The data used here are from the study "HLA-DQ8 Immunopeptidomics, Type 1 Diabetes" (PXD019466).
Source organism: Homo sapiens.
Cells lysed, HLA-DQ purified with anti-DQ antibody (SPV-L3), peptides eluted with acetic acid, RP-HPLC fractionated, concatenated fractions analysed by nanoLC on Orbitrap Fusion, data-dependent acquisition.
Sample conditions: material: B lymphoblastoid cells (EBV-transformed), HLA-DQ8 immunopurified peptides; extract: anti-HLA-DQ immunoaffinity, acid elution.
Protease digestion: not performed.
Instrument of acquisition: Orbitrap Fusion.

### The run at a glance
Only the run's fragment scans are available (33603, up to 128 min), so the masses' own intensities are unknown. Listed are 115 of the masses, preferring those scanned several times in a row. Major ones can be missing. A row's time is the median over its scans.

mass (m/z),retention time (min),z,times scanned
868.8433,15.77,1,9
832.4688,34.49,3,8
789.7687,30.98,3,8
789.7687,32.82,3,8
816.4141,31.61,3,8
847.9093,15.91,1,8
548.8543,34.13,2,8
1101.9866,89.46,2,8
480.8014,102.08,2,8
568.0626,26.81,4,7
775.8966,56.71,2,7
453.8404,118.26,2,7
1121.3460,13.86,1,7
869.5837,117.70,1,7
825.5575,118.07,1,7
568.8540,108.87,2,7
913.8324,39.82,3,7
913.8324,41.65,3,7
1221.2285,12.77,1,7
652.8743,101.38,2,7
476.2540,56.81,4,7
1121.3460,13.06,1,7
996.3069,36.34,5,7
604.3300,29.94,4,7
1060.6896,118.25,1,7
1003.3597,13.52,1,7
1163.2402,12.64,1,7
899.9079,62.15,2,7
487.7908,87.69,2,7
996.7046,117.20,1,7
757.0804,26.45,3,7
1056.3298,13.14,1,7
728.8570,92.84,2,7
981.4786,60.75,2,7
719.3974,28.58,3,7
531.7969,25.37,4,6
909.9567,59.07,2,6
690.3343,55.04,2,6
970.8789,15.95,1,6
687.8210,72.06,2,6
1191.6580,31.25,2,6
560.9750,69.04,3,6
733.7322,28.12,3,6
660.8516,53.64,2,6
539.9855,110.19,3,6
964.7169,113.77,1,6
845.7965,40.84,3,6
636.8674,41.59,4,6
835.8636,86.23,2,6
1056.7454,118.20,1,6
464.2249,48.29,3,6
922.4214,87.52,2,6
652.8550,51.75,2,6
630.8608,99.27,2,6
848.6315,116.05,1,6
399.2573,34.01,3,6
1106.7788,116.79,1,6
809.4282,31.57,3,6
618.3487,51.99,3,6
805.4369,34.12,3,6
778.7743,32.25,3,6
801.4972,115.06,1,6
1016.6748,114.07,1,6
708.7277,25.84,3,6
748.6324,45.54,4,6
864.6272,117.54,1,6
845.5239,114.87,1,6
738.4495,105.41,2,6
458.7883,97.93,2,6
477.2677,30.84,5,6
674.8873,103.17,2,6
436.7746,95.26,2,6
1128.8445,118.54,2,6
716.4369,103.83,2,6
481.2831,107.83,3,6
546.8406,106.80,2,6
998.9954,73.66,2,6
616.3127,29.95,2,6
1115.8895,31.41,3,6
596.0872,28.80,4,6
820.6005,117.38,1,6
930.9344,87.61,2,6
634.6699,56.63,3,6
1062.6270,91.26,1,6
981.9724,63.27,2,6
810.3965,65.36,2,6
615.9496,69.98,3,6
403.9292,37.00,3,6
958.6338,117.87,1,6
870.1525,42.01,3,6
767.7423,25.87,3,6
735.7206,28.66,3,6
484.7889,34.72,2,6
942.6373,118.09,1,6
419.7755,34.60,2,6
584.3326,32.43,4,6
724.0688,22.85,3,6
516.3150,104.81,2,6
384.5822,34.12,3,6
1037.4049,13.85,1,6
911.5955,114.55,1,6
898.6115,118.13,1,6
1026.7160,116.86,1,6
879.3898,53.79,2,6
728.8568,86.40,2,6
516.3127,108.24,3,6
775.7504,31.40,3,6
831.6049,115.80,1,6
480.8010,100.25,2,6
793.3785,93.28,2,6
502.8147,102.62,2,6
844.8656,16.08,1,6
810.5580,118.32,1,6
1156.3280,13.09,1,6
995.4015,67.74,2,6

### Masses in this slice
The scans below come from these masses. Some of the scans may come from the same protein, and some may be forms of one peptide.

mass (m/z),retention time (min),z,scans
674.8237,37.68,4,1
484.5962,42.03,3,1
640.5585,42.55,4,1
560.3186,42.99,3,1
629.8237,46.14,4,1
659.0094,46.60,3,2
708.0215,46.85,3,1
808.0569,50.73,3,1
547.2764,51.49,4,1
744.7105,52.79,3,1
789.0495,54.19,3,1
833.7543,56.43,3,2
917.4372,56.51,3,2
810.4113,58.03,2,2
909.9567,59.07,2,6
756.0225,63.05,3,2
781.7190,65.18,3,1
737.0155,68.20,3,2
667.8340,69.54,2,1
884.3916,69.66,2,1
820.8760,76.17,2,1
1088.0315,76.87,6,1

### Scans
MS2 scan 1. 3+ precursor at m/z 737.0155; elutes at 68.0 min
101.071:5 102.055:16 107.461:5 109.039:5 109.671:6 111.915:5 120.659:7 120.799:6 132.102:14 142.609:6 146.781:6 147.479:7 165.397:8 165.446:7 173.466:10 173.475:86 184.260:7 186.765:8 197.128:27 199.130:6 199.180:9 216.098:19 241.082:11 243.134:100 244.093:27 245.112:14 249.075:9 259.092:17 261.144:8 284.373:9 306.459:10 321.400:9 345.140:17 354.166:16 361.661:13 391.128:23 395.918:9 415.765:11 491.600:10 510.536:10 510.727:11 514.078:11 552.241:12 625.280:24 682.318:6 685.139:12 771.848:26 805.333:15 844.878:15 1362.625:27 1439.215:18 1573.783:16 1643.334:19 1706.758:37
First choice: DQM[Oxidation]AQKSQSTQISQELEEL, probability 90%
Protein: Low affinity immunoglobulin epsilon Fc receptor (FCER2, P06734)
Peak labels:
m/z 101.071: Q immonium
m/z 102.055: E immonium
m/z 132.102: y1
m/z 216.098: a2
m/z 243.134: y2-H2O
m/z 244.093: b2
m/z 261.144: y2
m/z 345.140: int SQE
m/z 391.128: b3
m/z 510.727: b9++
m/z 552.241: b10-H2O++
m/z 625.280: b11++
m/z 844.878: b15-H2O++
m/z 1362.625: b12
m/z 1706.758: b15

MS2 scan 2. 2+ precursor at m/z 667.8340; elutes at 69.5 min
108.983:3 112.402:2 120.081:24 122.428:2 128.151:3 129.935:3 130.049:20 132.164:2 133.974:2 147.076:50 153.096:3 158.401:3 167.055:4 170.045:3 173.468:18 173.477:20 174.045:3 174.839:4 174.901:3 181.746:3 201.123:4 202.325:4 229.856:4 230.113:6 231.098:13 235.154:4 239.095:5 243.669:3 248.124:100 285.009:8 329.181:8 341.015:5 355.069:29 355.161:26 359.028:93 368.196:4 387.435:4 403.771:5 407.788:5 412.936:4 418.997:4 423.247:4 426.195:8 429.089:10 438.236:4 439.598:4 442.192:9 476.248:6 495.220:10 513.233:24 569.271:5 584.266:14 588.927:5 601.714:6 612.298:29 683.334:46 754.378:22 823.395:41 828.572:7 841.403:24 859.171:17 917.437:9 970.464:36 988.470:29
First choice: APGAESAVASFVTQ, probability 98%
Protein: Nicastrin (NCSTN, Q92542)
Peak labels:
m/z 120.081: F immonium
m/z 130.049: y1-NH3
m/z 147.076: y1
m/z 201.123: int VT
m/z 230.113: y2-H2O
m/z 231.098: y2-NH3
m/z 248.124: y2
m/z 329.181: y3-H2O
m/z 355.161: int PGAE
m/z 426.195: b5
m/z 442.192: int PGAES
m/z 476.248: y4-H2O
m/z 495.220: b6-H2O
m/z 513.233: b6
m/z 584.266: b7
m/z 683.334: b8
m/z 754.378: b9
m/z 823.395: b10-H2O
m/z 841.403: b10
m/z 970.464: b11-H2O
m/z 988.470: b11

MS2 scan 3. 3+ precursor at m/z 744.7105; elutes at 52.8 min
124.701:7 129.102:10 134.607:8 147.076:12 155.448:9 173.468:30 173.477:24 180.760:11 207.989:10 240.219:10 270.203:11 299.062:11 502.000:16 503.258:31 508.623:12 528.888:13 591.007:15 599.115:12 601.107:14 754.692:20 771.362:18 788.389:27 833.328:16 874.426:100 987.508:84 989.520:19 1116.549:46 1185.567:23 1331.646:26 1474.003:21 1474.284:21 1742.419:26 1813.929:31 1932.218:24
First choice: QKSQSTQISQELEELRAEQ, probability 90%
Protein: Low affinity immunoglobulin epsilon Fc receptor (FCER2, P06734)
Peak labels:
m/z 147.076: y1
m/z 503.258: y4
m/z 771.362: b7-NH3
m/z 788.389: b7
m/z 874.426: y7
m/z 987.508: y8
m/z 1331.646: y11

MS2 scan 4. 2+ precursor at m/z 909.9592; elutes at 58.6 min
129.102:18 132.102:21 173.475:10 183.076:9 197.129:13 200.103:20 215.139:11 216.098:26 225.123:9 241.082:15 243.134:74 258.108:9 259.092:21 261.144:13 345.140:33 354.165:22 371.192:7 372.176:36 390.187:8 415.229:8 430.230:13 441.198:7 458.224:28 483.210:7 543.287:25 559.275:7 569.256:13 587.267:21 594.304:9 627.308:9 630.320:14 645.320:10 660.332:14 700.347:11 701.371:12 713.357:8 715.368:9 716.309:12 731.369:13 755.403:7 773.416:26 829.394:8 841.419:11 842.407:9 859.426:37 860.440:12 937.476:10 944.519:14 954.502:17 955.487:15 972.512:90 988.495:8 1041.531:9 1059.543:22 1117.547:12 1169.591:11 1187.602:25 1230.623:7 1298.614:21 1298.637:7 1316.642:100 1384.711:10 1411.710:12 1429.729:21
Against scan 1, the neutral mass is about 390.12 Da lighter. Recurring here: that scan's y1 and y2. Shifted by that mass: that scan's b12 to 972.512 (b9 here), b15 to 1316.642 (b12 here).
First choice: AQKSQSTQISQELEEL, probability 99%
Protein: Low affinity immunoglobulin epsilon Fc receptor (FCER2, P06734)
Peak labels:
m/z 132.102: y1
m/z 183.076: b2-NH3
m/z 200.103: b2
m/z 216.098: int SQ
m/z 241.082: int EE-H2O
m/z 243.134: y2-H2O
m/z 258.108: int QE
m/z 259.092: int EE
m/z 261.144: y2
m/z 345.140: int SQE
m/z 371.192: int QEL
m/z 372.176: y3-H2O
m/z 390.187: y3
m/z 415.229: b4
m/z 430.230: int STQI
m/z 458.224: int ISQE
m/z 543.287: b5
m/z 594.304: b11++
m/z 630.320: b6
m/z 713.357: b7-H2O
m/z 715.368: b13++
m/z 731.369: b7
m/z 829.394: y7-H2O
m/z 841.419: b8-H2O
m/z 842.407: b8-NH3
m/z 859.426: b8
m/z 944.519: a9
m/z 954.502: b9-H2O
m/z 955.487: b9-NH3
m/z 972.512: b9
m/z 1041.531: b10-H2O
m/z 1059.543: b10
m/z 1169.591: b11-H2O
m/z 1187.602: b11
m/z 1298.637: b12-H2O
m/z 1316.642: b12
m/z 1411.710: b13-H2O
m/z 1429.729: b13

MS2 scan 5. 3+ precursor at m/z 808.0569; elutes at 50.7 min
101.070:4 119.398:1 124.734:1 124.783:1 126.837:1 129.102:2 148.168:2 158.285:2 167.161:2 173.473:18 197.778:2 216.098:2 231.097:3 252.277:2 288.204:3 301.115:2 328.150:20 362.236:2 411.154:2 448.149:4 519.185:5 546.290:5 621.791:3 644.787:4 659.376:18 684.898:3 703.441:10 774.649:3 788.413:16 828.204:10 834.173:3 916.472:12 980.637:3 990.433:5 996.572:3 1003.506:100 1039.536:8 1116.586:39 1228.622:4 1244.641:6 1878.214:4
First choice: GDQM[Oxidation]AQKSQSTQISQELEELR, probability 99%
Protein: Low affinity immunoglobulin epsilon Fc receptor (FCER2, P06734)
Peak labels:
m/z 101.070: Q immonium
m/z 216.098: int SQ
m/z 288.204: y2
m/z 301.115: b3
m/z 448.149: b4
m/z 519.185: b5
m/z 546.290: y4
m/z 644.787: b12-H2O++
m/z 659.376: y5
m/z 788.413: y6
m/z 916.472: y7
m/z 990.433: b9
m/z 1003.506: y8
m/z 1116.586: y9
m/z 1244.641: y10

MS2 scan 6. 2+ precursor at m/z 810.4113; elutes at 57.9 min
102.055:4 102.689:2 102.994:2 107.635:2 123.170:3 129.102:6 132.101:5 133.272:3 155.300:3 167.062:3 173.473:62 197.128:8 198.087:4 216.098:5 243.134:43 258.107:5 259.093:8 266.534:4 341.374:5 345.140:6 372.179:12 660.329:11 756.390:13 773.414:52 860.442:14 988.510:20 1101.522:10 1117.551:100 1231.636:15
Relative to scan 4, the neutral mass is about 199.10 Da lighter. Shared peaks include that scan's y1. Moved by the same mass: scan 4's b8 to 660.329 (b6 here), b9 to 773.414 (b7 here), b10 to 860.442 (b8 here), b11 to 988.510 (b9 here), b12 to 1117.551 (b10 here).
First choice: KSQSTQISQELEEL, probability 90%
Protein: Low affinity immunoglobulin epsilon Fc receptor (FCER2, P06734)
Peak labels:
m/z 102.055: E immonium
m/z 132.101: y1
m/z 198.087: int SQ-H2O
m/z 216.098: int SQ
m/z 243.134: y2-H2O
m/z 258.107: int QE
m/z 259.093: int EE
m/z 345.140: int SQE
m/z 372.179: y3-H2O
m/z 660.329: b6
m/z 756.390: b7-NH3
m/z 773.414: b7
m/z 860.442: b8
m/z 988.510: b9
m/z 1117.551: b10

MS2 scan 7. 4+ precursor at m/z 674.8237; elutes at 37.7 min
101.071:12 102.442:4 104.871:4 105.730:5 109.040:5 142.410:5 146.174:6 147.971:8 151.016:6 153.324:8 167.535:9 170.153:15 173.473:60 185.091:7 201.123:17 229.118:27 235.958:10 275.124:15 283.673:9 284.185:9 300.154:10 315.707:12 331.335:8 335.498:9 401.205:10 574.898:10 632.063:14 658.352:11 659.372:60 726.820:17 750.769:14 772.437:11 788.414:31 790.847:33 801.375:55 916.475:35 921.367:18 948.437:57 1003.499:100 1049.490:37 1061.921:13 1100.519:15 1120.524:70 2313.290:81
Relative to scan 5, the neutral mass is about 274.12 Da heavier. The peaks in common include scan 5's y5, y6, y7 and y8.
First choice: HHGDQM[Oxidation]AQKSQSTQISQELEELR, probability 90%
Protein: Low affinity immunoglobulin epsilon Fc receptor (FCER2, P06734)
Peak labels:
m/z 101.071: Q immonium
m/z 275.124: b2
m/z 659.372: y5
m/z 726.820: b13++
m/z 788.414: y6
m/z 790.847: b14++
m/z 916.475: y7
m/z 921.367: b8
m/z 1003.499: y8

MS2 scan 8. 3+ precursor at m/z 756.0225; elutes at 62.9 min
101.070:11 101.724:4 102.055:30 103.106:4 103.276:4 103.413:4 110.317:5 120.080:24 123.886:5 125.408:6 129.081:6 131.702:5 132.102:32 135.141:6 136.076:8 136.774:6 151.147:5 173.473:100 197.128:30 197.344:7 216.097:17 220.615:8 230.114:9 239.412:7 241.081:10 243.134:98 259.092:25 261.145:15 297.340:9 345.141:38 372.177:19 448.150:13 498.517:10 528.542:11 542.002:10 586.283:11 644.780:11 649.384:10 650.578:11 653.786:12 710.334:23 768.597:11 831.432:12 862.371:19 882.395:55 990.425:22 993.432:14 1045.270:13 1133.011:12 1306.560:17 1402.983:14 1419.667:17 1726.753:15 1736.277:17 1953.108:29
Compared with scan 1, this peptide measures about 57.02 Da heavier. Recurring here: scan 1's y1 and y2. Moved by the same mass, divided by the ion's charge: scan 1's b3 to 448.150 (b4 here), b11++ to 653.786 (b12++ here), b12 to 1419.667 (b13 here).
First choice: GDQM[Oxidation]AQKSQSTQISQELEEL, probability 90%
Protein: Low affinity immunoglobulin epsilon Fc receptor (FCER2, P06734)
Peak labels:
m/z 101.070: Q immonium
m/z 102.055: E immonium
m/z 132.102: y1
m/z 243.134: y2-H2O
m/z 261.145: y2
m/z 345.141: int SQE
m/z 372.177: y3-H2O
m/z 448.150: b4
m/z 644.780: b12-H2O++
m/z 653.786: b12++
m/z 710.334: b13++
m/z 862.371: b8
m/z 882.395: b16++
m/z 990.425: b9
m/z 1306.560: b12
m/z 1419.667: b13

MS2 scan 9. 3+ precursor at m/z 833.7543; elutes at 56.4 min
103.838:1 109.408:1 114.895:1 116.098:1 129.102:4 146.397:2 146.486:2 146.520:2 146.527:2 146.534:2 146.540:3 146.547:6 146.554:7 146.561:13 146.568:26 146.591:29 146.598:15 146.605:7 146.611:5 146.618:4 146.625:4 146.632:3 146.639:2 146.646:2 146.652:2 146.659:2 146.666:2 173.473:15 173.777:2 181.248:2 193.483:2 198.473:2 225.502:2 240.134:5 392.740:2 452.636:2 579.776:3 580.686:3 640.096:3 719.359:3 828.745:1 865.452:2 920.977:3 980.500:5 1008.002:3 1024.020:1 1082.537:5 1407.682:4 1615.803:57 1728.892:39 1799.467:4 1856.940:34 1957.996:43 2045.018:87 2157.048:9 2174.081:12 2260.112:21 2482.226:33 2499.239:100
First choice: [Gln->pyro-Glu]-QKSQSTQISQELEELRAEQQR, probability 85%
Protein: Low affinity immunoglobulin epsilon Fc receptor (FCER2, P06734)
Peak labels:
m/z 240.134: b2
m/z 1615.803: y13
m/z 1728.892: y14
m/z 1856.940: y15
m/z 1957.996: y16
m/z 2045.018: y17
m/z 2260.112: y19
m/z 2499.239: precursor

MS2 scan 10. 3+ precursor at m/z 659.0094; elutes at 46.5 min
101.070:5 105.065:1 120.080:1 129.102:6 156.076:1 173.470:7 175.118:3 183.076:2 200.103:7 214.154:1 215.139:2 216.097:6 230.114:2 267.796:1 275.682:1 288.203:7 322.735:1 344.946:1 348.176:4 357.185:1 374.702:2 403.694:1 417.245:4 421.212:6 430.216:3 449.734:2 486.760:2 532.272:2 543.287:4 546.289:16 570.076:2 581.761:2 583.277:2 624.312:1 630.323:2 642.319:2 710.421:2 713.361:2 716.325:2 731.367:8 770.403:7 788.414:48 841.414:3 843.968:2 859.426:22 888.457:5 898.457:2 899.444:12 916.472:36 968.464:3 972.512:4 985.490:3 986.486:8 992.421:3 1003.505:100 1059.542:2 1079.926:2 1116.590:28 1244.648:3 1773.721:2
Relative to scan 4, the neutral mass is about 156.10 Da heavier. The peaks in common include scan 4's b2, b5, b6, b7, b8, b9 and b10. Shifted by that mass: scan 4's y1 to 288.203 (y2 here), y2 to 417.245 (y3 here), y3 to 546.289 (y4 here).
First choice: AQKSQSTQISQELEELR, probability 99%
Protein: Low affinity immunoglobulin epsilon Fc receptor (FCER2, P06734)
Peak labels:
m/z 101.070: Q immonium
m/z 175.118: y1
m/z 183.076: b2-NH3
m/z 200.103: b2
m/z 216.097: int SQ
m/z 230.114: int TQ
m/z 288.203: y2
m/z 357.185: b7-H2O++
m/z 417.245: y3
m/z 421.212: b8-H2O++
m/z 430.216: b8++
m/z 449.734: y7-H2O++
m/z 486.760: b9++
m/z 543.287: b5
m/z 546.289: y4
m/z 630.323: b6
m/z 713.361: b7-H2O
m/z 731.367: b7
m/z 770.403: y6-H2O
m/z 788.414: y6
m/z 841.414: b8-H2O
m/z 859.426: b8
m/z 888.457: y15++
m/z 898.457: y7-H2O
m/z 899.444: y7-NH3
m/z 916.472: y7
m/z 972.512: b9
m/z 985.490: y8-H2O
m/z 986.486: y8-NH3
m/z 1003.505: y8
m/z 1059.542: b10
m/z 1116.590: y9
m/z 1244.648: y10

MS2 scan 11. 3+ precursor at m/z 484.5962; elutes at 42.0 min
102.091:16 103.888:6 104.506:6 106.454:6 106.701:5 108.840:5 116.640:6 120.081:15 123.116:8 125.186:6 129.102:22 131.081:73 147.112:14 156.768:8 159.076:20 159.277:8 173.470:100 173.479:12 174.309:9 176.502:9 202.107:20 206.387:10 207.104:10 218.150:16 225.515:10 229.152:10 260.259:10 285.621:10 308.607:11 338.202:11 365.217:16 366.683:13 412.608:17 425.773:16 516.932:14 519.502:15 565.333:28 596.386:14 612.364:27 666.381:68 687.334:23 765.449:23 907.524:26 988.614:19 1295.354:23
First choice: SAEEKAAVTSLFAK, probability 99%
Protein: Hemoglobin fetal subunit beta (P02081, Bos taurus) (or a close relative), a common contaminant
Peak labels:
m/z 120.081: F immonium
m/z 129.102: y1-H2O
m/z 131.081: a2
m/z 147.112: y1
m/z 159.076: b2
m/z 218.150: y2
m/z 365.217: y3
m/z 565.333: y5
m/z 666.381: y6
m/z 687.334: b7
m/z 765.449: y7
m/z 907.524: y9

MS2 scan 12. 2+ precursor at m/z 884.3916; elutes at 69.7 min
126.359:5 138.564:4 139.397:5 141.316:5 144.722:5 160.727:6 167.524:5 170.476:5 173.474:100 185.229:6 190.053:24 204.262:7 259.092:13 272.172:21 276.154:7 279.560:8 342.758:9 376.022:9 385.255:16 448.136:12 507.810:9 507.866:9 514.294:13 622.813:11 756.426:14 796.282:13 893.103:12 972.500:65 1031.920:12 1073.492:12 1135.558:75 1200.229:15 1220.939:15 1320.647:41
First choice: [Acetyl]-M[Oxidation]EEGQYSEIEELPR, probability 99%
Protein: Low affinity immunoglobulin epsilon Fc receptor (FCER2, P06734)
Peak labels:
m/z 190.053: b1
m/z 259.092: int EE
m/z 272.172: y2
m/z 385.255: y3
m/z 448.136: b3
m/z 514.294: y4
m/z 756.426: y6
m/z 796.282: b6
m/z 972.500: y8
m/z 1135.558: y9
m/z 1320.647: y11

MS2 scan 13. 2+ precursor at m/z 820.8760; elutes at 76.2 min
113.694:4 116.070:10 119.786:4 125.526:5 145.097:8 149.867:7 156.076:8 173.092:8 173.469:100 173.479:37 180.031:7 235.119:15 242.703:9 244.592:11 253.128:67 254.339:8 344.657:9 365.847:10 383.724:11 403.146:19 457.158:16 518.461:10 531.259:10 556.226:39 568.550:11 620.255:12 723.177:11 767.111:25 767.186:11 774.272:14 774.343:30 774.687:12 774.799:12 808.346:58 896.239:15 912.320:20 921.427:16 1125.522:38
First choice: TADDLGFLPEDDVPH, probability 99%
Protein: Dyslexia-associated protein KIAA0319-like protein (KIAA0319L, Q8IZA0)
Peak labels:
m/z 145.097: a2
m/z 156.076: y1
m/z 173.092: b2
m/z 235.119: y2-H2O
m/z 253.128: y2
m/z 403.146: b4
m/z 457.158: int PEDD
m/z 556.226: int PEDDV
m/z 808.346: y7
m/z 921.427: y8
m/z 1125.522: y10

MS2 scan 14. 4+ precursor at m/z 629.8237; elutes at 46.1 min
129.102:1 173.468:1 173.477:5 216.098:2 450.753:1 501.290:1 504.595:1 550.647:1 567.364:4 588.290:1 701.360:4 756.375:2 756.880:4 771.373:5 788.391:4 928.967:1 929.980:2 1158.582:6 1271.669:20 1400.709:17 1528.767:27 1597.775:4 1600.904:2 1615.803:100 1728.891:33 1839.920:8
Compared with scan 3, this peptide measures about 284.16 Da heavier. Shared peaks include that scan's b7. Moved by the same mass: that scan's y7 to 1158.582 (y9 here), y8 to 1271.669 (y10 here), y11 to 1615.803 (y13 here).
First choice: QKSQSTQISQELEELRAEQQR, probability 90%
Protein: Low affinity immunoglobulin epsilon Fc receptor (FCER2, P06734)
Peak labels:
m/z 216.098: int SQ
m/z 450.753: y7++
m/z 756.375: y12-NH3++
m/z 788.391: b7
m/z 928.967: y15++
m/z 1158.582: y9
m/z 1271.669: y10
m/z 1400.709: y11
m/z 1528.767: y12
m/z 1597.775: y13-H2O
m/z 1615.803: y13
m/z 1728.891: y14
m/z 1839.920: y15-NH3

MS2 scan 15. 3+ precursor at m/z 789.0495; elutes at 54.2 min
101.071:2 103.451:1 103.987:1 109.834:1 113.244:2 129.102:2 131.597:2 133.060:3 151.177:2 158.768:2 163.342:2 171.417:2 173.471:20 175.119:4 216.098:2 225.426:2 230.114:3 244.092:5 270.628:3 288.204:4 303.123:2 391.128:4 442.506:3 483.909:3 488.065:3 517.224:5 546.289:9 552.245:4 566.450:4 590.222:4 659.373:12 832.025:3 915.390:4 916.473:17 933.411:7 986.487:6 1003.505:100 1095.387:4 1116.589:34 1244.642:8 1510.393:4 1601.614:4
Against scan 5, this peptide measures about 57.02 Da lighter. Recurring here: that scan's y2, y4, y5, y7, y8, y9 and y10. Shifted by that mass: that scan's b3 to 244.092 (b2 here), b4 to 391.128 (b3 here), b9 to 933.411 (b8 here).
First choice: DQM[Oxidation]AQKSQSTQISQELEELR, probability 99%
Protein: Low affinity immunoglobulin epsilon Fc receptor (FCER2, P06734)
Peak labels:
m/z 101.071: Q immonium
m/z 175.119: y1
m/z 216.098: a2
m/z 230.114: int TQ
m/z 244.092: b2
m/z 288.204: y2
m/z 391.128: b3
m/z 546.289: y4
m/z 552.245: b10-H2O++
m/z 590.222: b5
m/z 659.373: y5
m/z 915.390: b8-H2O
m/z 916.473: y7
m/z 933.411: b8
m/z 986.487: y8-NH3
m/z 1003.505: y8
m/z 1116.589: y9
m/z 1244.642: y10

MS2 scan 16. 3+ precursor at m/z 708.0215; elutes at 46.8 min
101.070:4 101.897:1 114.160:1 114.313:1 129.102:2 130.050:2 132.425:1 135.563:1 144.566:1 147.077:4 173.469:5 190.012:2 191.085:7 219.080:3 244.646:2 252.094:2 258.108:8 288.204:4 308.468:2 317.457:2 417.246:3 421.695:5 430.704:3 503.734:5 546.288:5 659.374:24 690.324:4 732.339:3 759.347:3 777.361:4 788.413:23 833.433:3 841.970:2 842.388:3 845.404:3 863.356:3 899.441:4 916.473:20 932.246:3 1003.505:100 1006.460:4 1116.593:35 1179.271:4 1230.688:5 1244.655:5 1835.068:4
Relative to scan 15, this peptide measures about 243.08 Da lighter. The peaks in common include scan 15's y2, y4, y5, y7, y8, y9 and y10. Shifted by that mass: scan 15's b8 to 690.324 (b6 here).
First choice: M[Oxidation]AQKSQSTQISQELEELR, probability 99%
Protein: Low affinity immunoglobulin epsilon Fc receptor (FCER2, P06734)
Peak labels:
m/z 101.070: Q immonium
m/z 191.085: a2
m/z 219.080: b2
m/z 258.108: int QE
m/z 288.204: y2
m/z 417.246: y3
m/z 430.704: b8-H2O++
m/z 503.734: b9++
m/z 546.288: y4
m/z 659.374: y5
m/z 690.324: b6
m/z 732.339: b13++
m/z 759.347: b7-H2O
m/z 777.361: b7
m/z 788.413: y6
m/z 899.441: y7-NH3
m/z 916.473: y7
m/z 1003.505: y8
m/z 1006.460: b9
m/z 1116.593: y9
m/z 1244.655: y10

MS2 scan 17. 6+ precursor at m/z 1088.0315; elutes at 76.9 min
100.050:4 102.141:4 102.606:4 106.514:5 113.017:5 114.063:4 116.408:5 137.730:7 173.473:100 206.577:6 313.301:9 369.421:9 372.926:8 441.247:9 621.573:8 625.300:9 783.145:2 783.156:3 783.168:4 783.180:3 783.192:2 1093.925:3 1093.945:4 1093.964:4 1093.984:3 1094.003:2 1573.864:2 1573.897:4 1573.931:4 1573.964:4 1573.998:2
First choice: no confident match

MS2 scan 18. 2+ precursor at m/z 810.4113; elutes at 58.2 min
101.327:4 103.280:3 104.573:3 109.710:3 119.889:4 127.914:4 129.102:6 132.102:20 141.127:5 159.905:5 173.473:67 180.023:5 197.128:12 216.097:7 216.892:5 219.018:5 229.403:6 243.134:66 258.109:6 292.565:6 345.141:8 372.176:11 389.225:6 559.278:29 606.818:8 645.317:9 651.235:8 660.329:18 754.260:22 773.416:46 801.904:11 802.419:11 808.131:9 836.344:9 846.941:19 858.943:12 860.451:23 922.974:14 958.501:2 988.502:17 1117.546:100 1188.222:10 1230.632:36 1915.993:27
Same precursor as scan 6 and at about the same time. The peaks in common include scan 6's b6, b7, b8, b9, b10 and y1.
First choice: KSQSTQISQELEEL, probability 99%
Protein: Low affinity immunoglobulin epsilon Fc receptor (FCER2, P06734)
Peak labels:
m/z 132.102: y1
m/z 216.097: int SQ
m/z 243.134: y2-H2O
m/z 258.109: int QE
m/z 345.141: int SQE
m/z 372.176: y3-H2O
m/z 559.278: b10++
m/z 606.818: b11-H2O++
m/z 660.329: b6
m/z 773.416: b7
m/z 801.904: precursor-NH3++
m/z 860.451: b8
m/z 988.502: b9
m/z 1117.546: b10
m/z 1230.632: b11

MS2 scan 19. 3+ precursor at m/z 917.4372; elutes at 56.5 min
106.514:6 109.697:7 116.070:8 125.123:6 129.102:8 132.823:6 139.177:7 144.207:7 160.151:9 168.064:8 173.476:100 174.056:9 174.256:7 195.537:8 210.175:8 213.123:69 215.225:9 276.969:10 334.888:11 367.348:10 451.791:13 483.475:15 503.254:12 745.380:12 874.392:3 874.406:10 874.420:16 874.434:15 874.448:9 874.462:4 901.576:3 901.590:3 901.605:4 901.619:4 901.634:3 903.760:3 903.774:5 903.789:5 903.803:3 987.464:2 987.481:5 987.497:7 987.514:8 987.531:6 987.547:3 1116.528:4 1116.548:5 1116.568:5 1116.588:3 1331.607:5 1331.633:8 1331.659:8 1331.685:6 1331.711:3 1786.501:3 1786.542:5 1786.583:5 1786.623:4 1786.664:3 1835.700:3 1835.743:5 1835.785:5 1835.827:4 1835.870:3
Against scan 5, this peptide measures about 328.14 Da heavier. Shifted by that mass: that scan's y4 to 874.420 (y7 here), y5 to 987.514 (y8 here), y6 to 1116.548 (y9 here), y8 to 1331.633 (y11 here).
First choice: GDQM[Oxidation]AQKSQSTQISQELEELRAEQ, probability 90%
Protein: Low affinity immunoglobulin epsilon Fc receptor (FCER2, P06734)
Peak labels:
m/z 503.254: y4
m/z 745.380: y6
m/z 874.420: y7
m/z 987.514: y8
m/z 1116.548: y9
m/z 1116.568: y19++
m/z 1331.633: y11

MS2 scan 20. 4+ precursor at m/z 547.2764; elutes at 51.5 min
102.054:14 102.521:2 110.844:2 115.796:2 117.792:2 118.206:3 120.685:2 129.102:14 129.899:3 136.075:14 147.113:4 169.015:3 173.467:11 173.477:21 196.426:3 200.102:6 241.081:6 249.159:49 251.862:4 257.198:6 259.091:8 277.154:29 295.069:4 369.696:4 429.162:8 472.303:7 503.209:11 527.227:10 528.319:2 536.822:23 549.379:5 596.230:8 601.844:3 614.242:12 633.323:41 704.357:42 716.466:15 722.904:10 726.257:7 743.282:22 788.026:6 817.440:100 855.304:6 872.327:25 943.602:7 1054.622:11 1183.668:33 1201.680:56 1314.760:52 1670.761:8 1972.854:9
First choice: SPDEGQEELEEVQAELKKK, probability 99%
Protein: Putative divalent cation/proton antiporter TMEM165 (TMEM165, Q9HC07)
Peak labels:
m/z 102.054: E immonium
m/z 129.102: y1-H2O
m/z 147.113: y1
m/z 257.198: y2-H2O
m/z 429.162: b4
m/z 472.303: y8++
m/z 536.822: y9++
m/z 596.230: b6-H2O
m/z 614.242: b6
m/z 716.466: y6
m/z 726.257: b7-NH3
m/z 743.282: b7
m/z 855.304: b8-NH3
m/z 872.327: b8
m/z 943.602: y8
m/z 1054.622: y9-H2O
m/z 1183.668: y10-H2O
m/z 1201.680: y10
m/z 1314.760: y11

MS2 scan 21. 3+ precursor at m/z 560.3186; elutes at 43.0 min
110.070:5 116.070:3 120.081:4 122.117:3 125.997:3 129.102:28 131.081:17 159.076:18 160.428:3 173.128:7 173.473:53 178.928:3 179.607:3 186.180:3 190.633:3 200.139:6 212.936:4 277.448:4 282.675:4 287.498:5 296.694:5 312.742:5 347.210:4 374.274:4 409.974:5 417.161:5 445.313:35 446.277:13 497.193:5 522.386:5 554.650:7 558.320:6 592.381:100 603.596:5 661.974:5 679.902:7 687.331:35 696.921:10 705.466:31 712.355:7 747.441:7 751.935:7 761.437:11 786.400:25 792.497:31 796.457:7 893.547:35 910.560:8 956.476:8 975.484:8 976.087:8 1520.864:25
Compared with scan 11, this peptide measures about 227.17 Da heavier. The peaks in common include that scan's b2 and b7. Moved by the same mass: that scan's y1 to 374.274 (y3 here), y2 to 445.313 (y4 here), y3 to 592.381 (y5 here), y5 to 792.497 (y7 here), y6 to 893.547 (y8 here).
First choice: SAEEKAAVTSLFAKVK, probability 99%
Protein: Hemoglobin fetal subunit beta (P02081, Bos taurus) (or a close relative), a common contaminant
Peak labels:
m/z 120.081: F immonium
m/z 129.102: y1-H2O
m/z 131.081: a2
m/z 159.076: b2
m/z 200.139: int KA
m/z 296.694: y5++
m/z 347.210: int FAK
m/z 374.274: y3
m/z 417.161: b4
m/z 445.313: y4
m/z 446.277: int FAKV
m/z 592.381: y5
m/z 687.331: b7
m/z 705.466: y6
m/z 751.935: y14-H2O++
m/z 786.400: b8
m/z 792.497: y7
m/z 796.457: y15++
m/z 893.547: y8
m/z 956.476: b10-H2O
m/z 1520.864: y14

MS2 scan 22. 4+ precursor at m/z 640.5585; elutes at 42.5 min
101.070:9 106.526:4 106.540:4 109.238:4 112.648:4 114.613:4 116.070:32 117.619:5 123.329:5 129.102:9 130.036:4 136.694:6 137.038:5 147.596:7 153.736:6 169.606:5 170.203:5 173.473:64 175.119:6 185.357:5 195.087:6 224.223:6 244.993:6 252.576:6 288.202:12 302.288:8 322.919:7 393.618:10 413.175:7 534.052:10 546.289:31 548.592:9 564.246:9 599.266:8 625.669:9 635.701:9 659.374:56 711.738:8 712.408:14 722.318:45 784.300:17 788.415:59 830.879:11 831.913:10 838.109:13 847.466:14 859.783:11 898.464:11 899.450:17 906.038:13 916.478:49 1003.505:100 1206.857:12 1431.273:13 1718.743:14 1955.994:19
Against scan 5, this peptide measures about 137.06 Da heavier. Shared peaks include that scan's y2, y4, y5, y6, y7 and y8.
First choice: HGDQM[Oxidation]AQKSQSTQISQELEELR, probability 99%
Protein: Low affinity immunoglobulin epsilon Fc receptor (FCER2, P06734)
Peak labels:
m/z 101.070: Q immonium
m/z 175.119: y1
m/z 195.087: b2
m/z 288.202: y2
m/z 546.289: y4
m/z 548.592: b15+++
m/z 564.246: b10++
m/z 659.374: y5
m/z 722.318: b13++
m/z 784.300: b7
m/z 788.415: y6
m/z 898.464: y7-H2O
m/z 899.450: y7-NH3
m/z 916.478: y7
m/z 1003.505: y8

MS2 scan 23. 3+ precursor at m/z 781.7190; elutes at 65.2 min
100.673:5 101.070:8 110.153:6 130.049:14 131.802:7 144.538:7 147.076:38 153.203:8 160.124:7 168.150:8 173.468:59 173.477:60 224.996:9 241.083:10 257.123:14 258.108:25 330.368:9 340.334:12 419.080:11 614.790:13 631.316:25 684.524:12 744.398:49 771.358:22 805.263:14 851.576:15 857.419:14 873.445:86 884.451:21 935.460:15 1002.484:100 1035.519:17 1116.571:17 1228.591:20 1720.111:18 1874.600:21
First choice: [Gln->pyro-Glu]-QKSQSTQISQELEELRAEQQ, probability 90%
Protein: Low affinity immunoglobulin epsilon Fc receptor (FCER2, P06734)
Peak labels:
m/z 101.070: Q immonium
m/z 130.049: y1-NH3
m/z 147.076: y1
m/z 257.123: y2-H2O
m/z 258.108: y2-NH3
m/z 614.790: b11++
m/z 631.316: y5
m/z 744.398: y6
m/z 771.358: b7
m/z 873.445: y7
m/z 884.451: b8
m/z 1002.484: y8
m/z 1116.571: y19++
m/z 1228.591: b11

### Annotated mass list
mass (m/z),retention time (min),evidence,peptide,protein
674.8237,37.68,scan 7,HHGDQM[Oxidation]AQKSQSTQISQELEELR,FCER2
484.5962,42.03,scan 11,SAEEKAAVTSLFAK,"Hemoglobin fetal subunit beta (P02081) of Bos taurus (or a close relative), a contaminant"
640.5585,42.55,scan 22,HGDQM[Oxidation]AQKSQSTQISQELEELR,FCER2
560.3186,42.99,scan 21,SAEEKAAVTSLFAKVK,"Hemoglobin fetal subunit beta (P02081) of Bos taurus (or a close relative), a contaminant"
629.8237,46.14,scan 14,QKSQSTQISQELEELRAEQQR,FCER2
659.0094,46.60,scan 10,AQKSQSTQISQELEELR,FCER2
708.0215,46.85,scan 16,M[Oxidation]AQKSQSTQISQELEELR,FCER2
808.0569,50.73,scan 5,GDQM[Oxidation]AQKSQSTQISQELEELR,FCER2
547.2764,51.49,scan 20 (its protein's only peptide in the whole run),SPDEGQEELEEVQAELKKK,TMEM165 (rests on one peptide)
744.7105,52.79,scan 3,QKSQSTQISQELEELRAEQ,FCER2
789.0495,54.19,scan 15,DQM[Oxidation]AQKSQSTQISQELEELR,FCER2
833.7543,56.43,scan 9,[Gln->pyro-Glu]-QKSQSTQISQELEELRAEQQR,FCER2
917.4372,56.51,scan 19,GDQM[Oxidation]AQKSQSTQISQELEELRAEQ,FCER2
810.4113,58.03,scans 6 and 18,KSQSTQISQELEEL,FCER2
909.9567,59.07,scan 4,AQKSQSTQISQELEEL,FCER2
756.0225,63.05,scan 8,GDQM[Oxidation]AQKSQSTQISQELEEL,FCER2
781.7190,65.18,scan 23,[Gln->pyro-Glu]-QKSQSTQISQELEELRAEQQ,FCER2
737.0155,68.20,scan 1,DQM[Oxidation]AQKSQSTQISQELEEL,FCER2
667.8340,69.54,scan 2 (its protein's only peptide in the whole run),APGAESAVASFVTQ,NCSTN (rests on one peptide)
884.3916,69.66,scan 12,[Acetyl]-M[Oxidation]EEGQYSEIEELPR,FCER2
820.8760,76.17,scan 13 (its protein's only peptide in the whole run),TADDLGFLPEDDVPH,KIAA0319L (rests on one peptide)
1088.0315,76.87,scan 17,unassigned,-

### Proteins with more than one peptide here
- Scans 1, 3, 4, 5, 6, 7, 8, 9, 10, 12, 14, 15, 16, 18, 19, 22 and 23: 15 peptides of Low affinity immunoglobulin epsilon Fc receptor (FCER2, P06734). These scans cover residues 1-14 and 74-101 of its 321 residues.
- Scans 11 and 21: 2 peptides of Hemoglobin fetal subunit beta (P02081, Bos taurus), a common contaminant. These scans cover residues 3-18 of its 145 residues.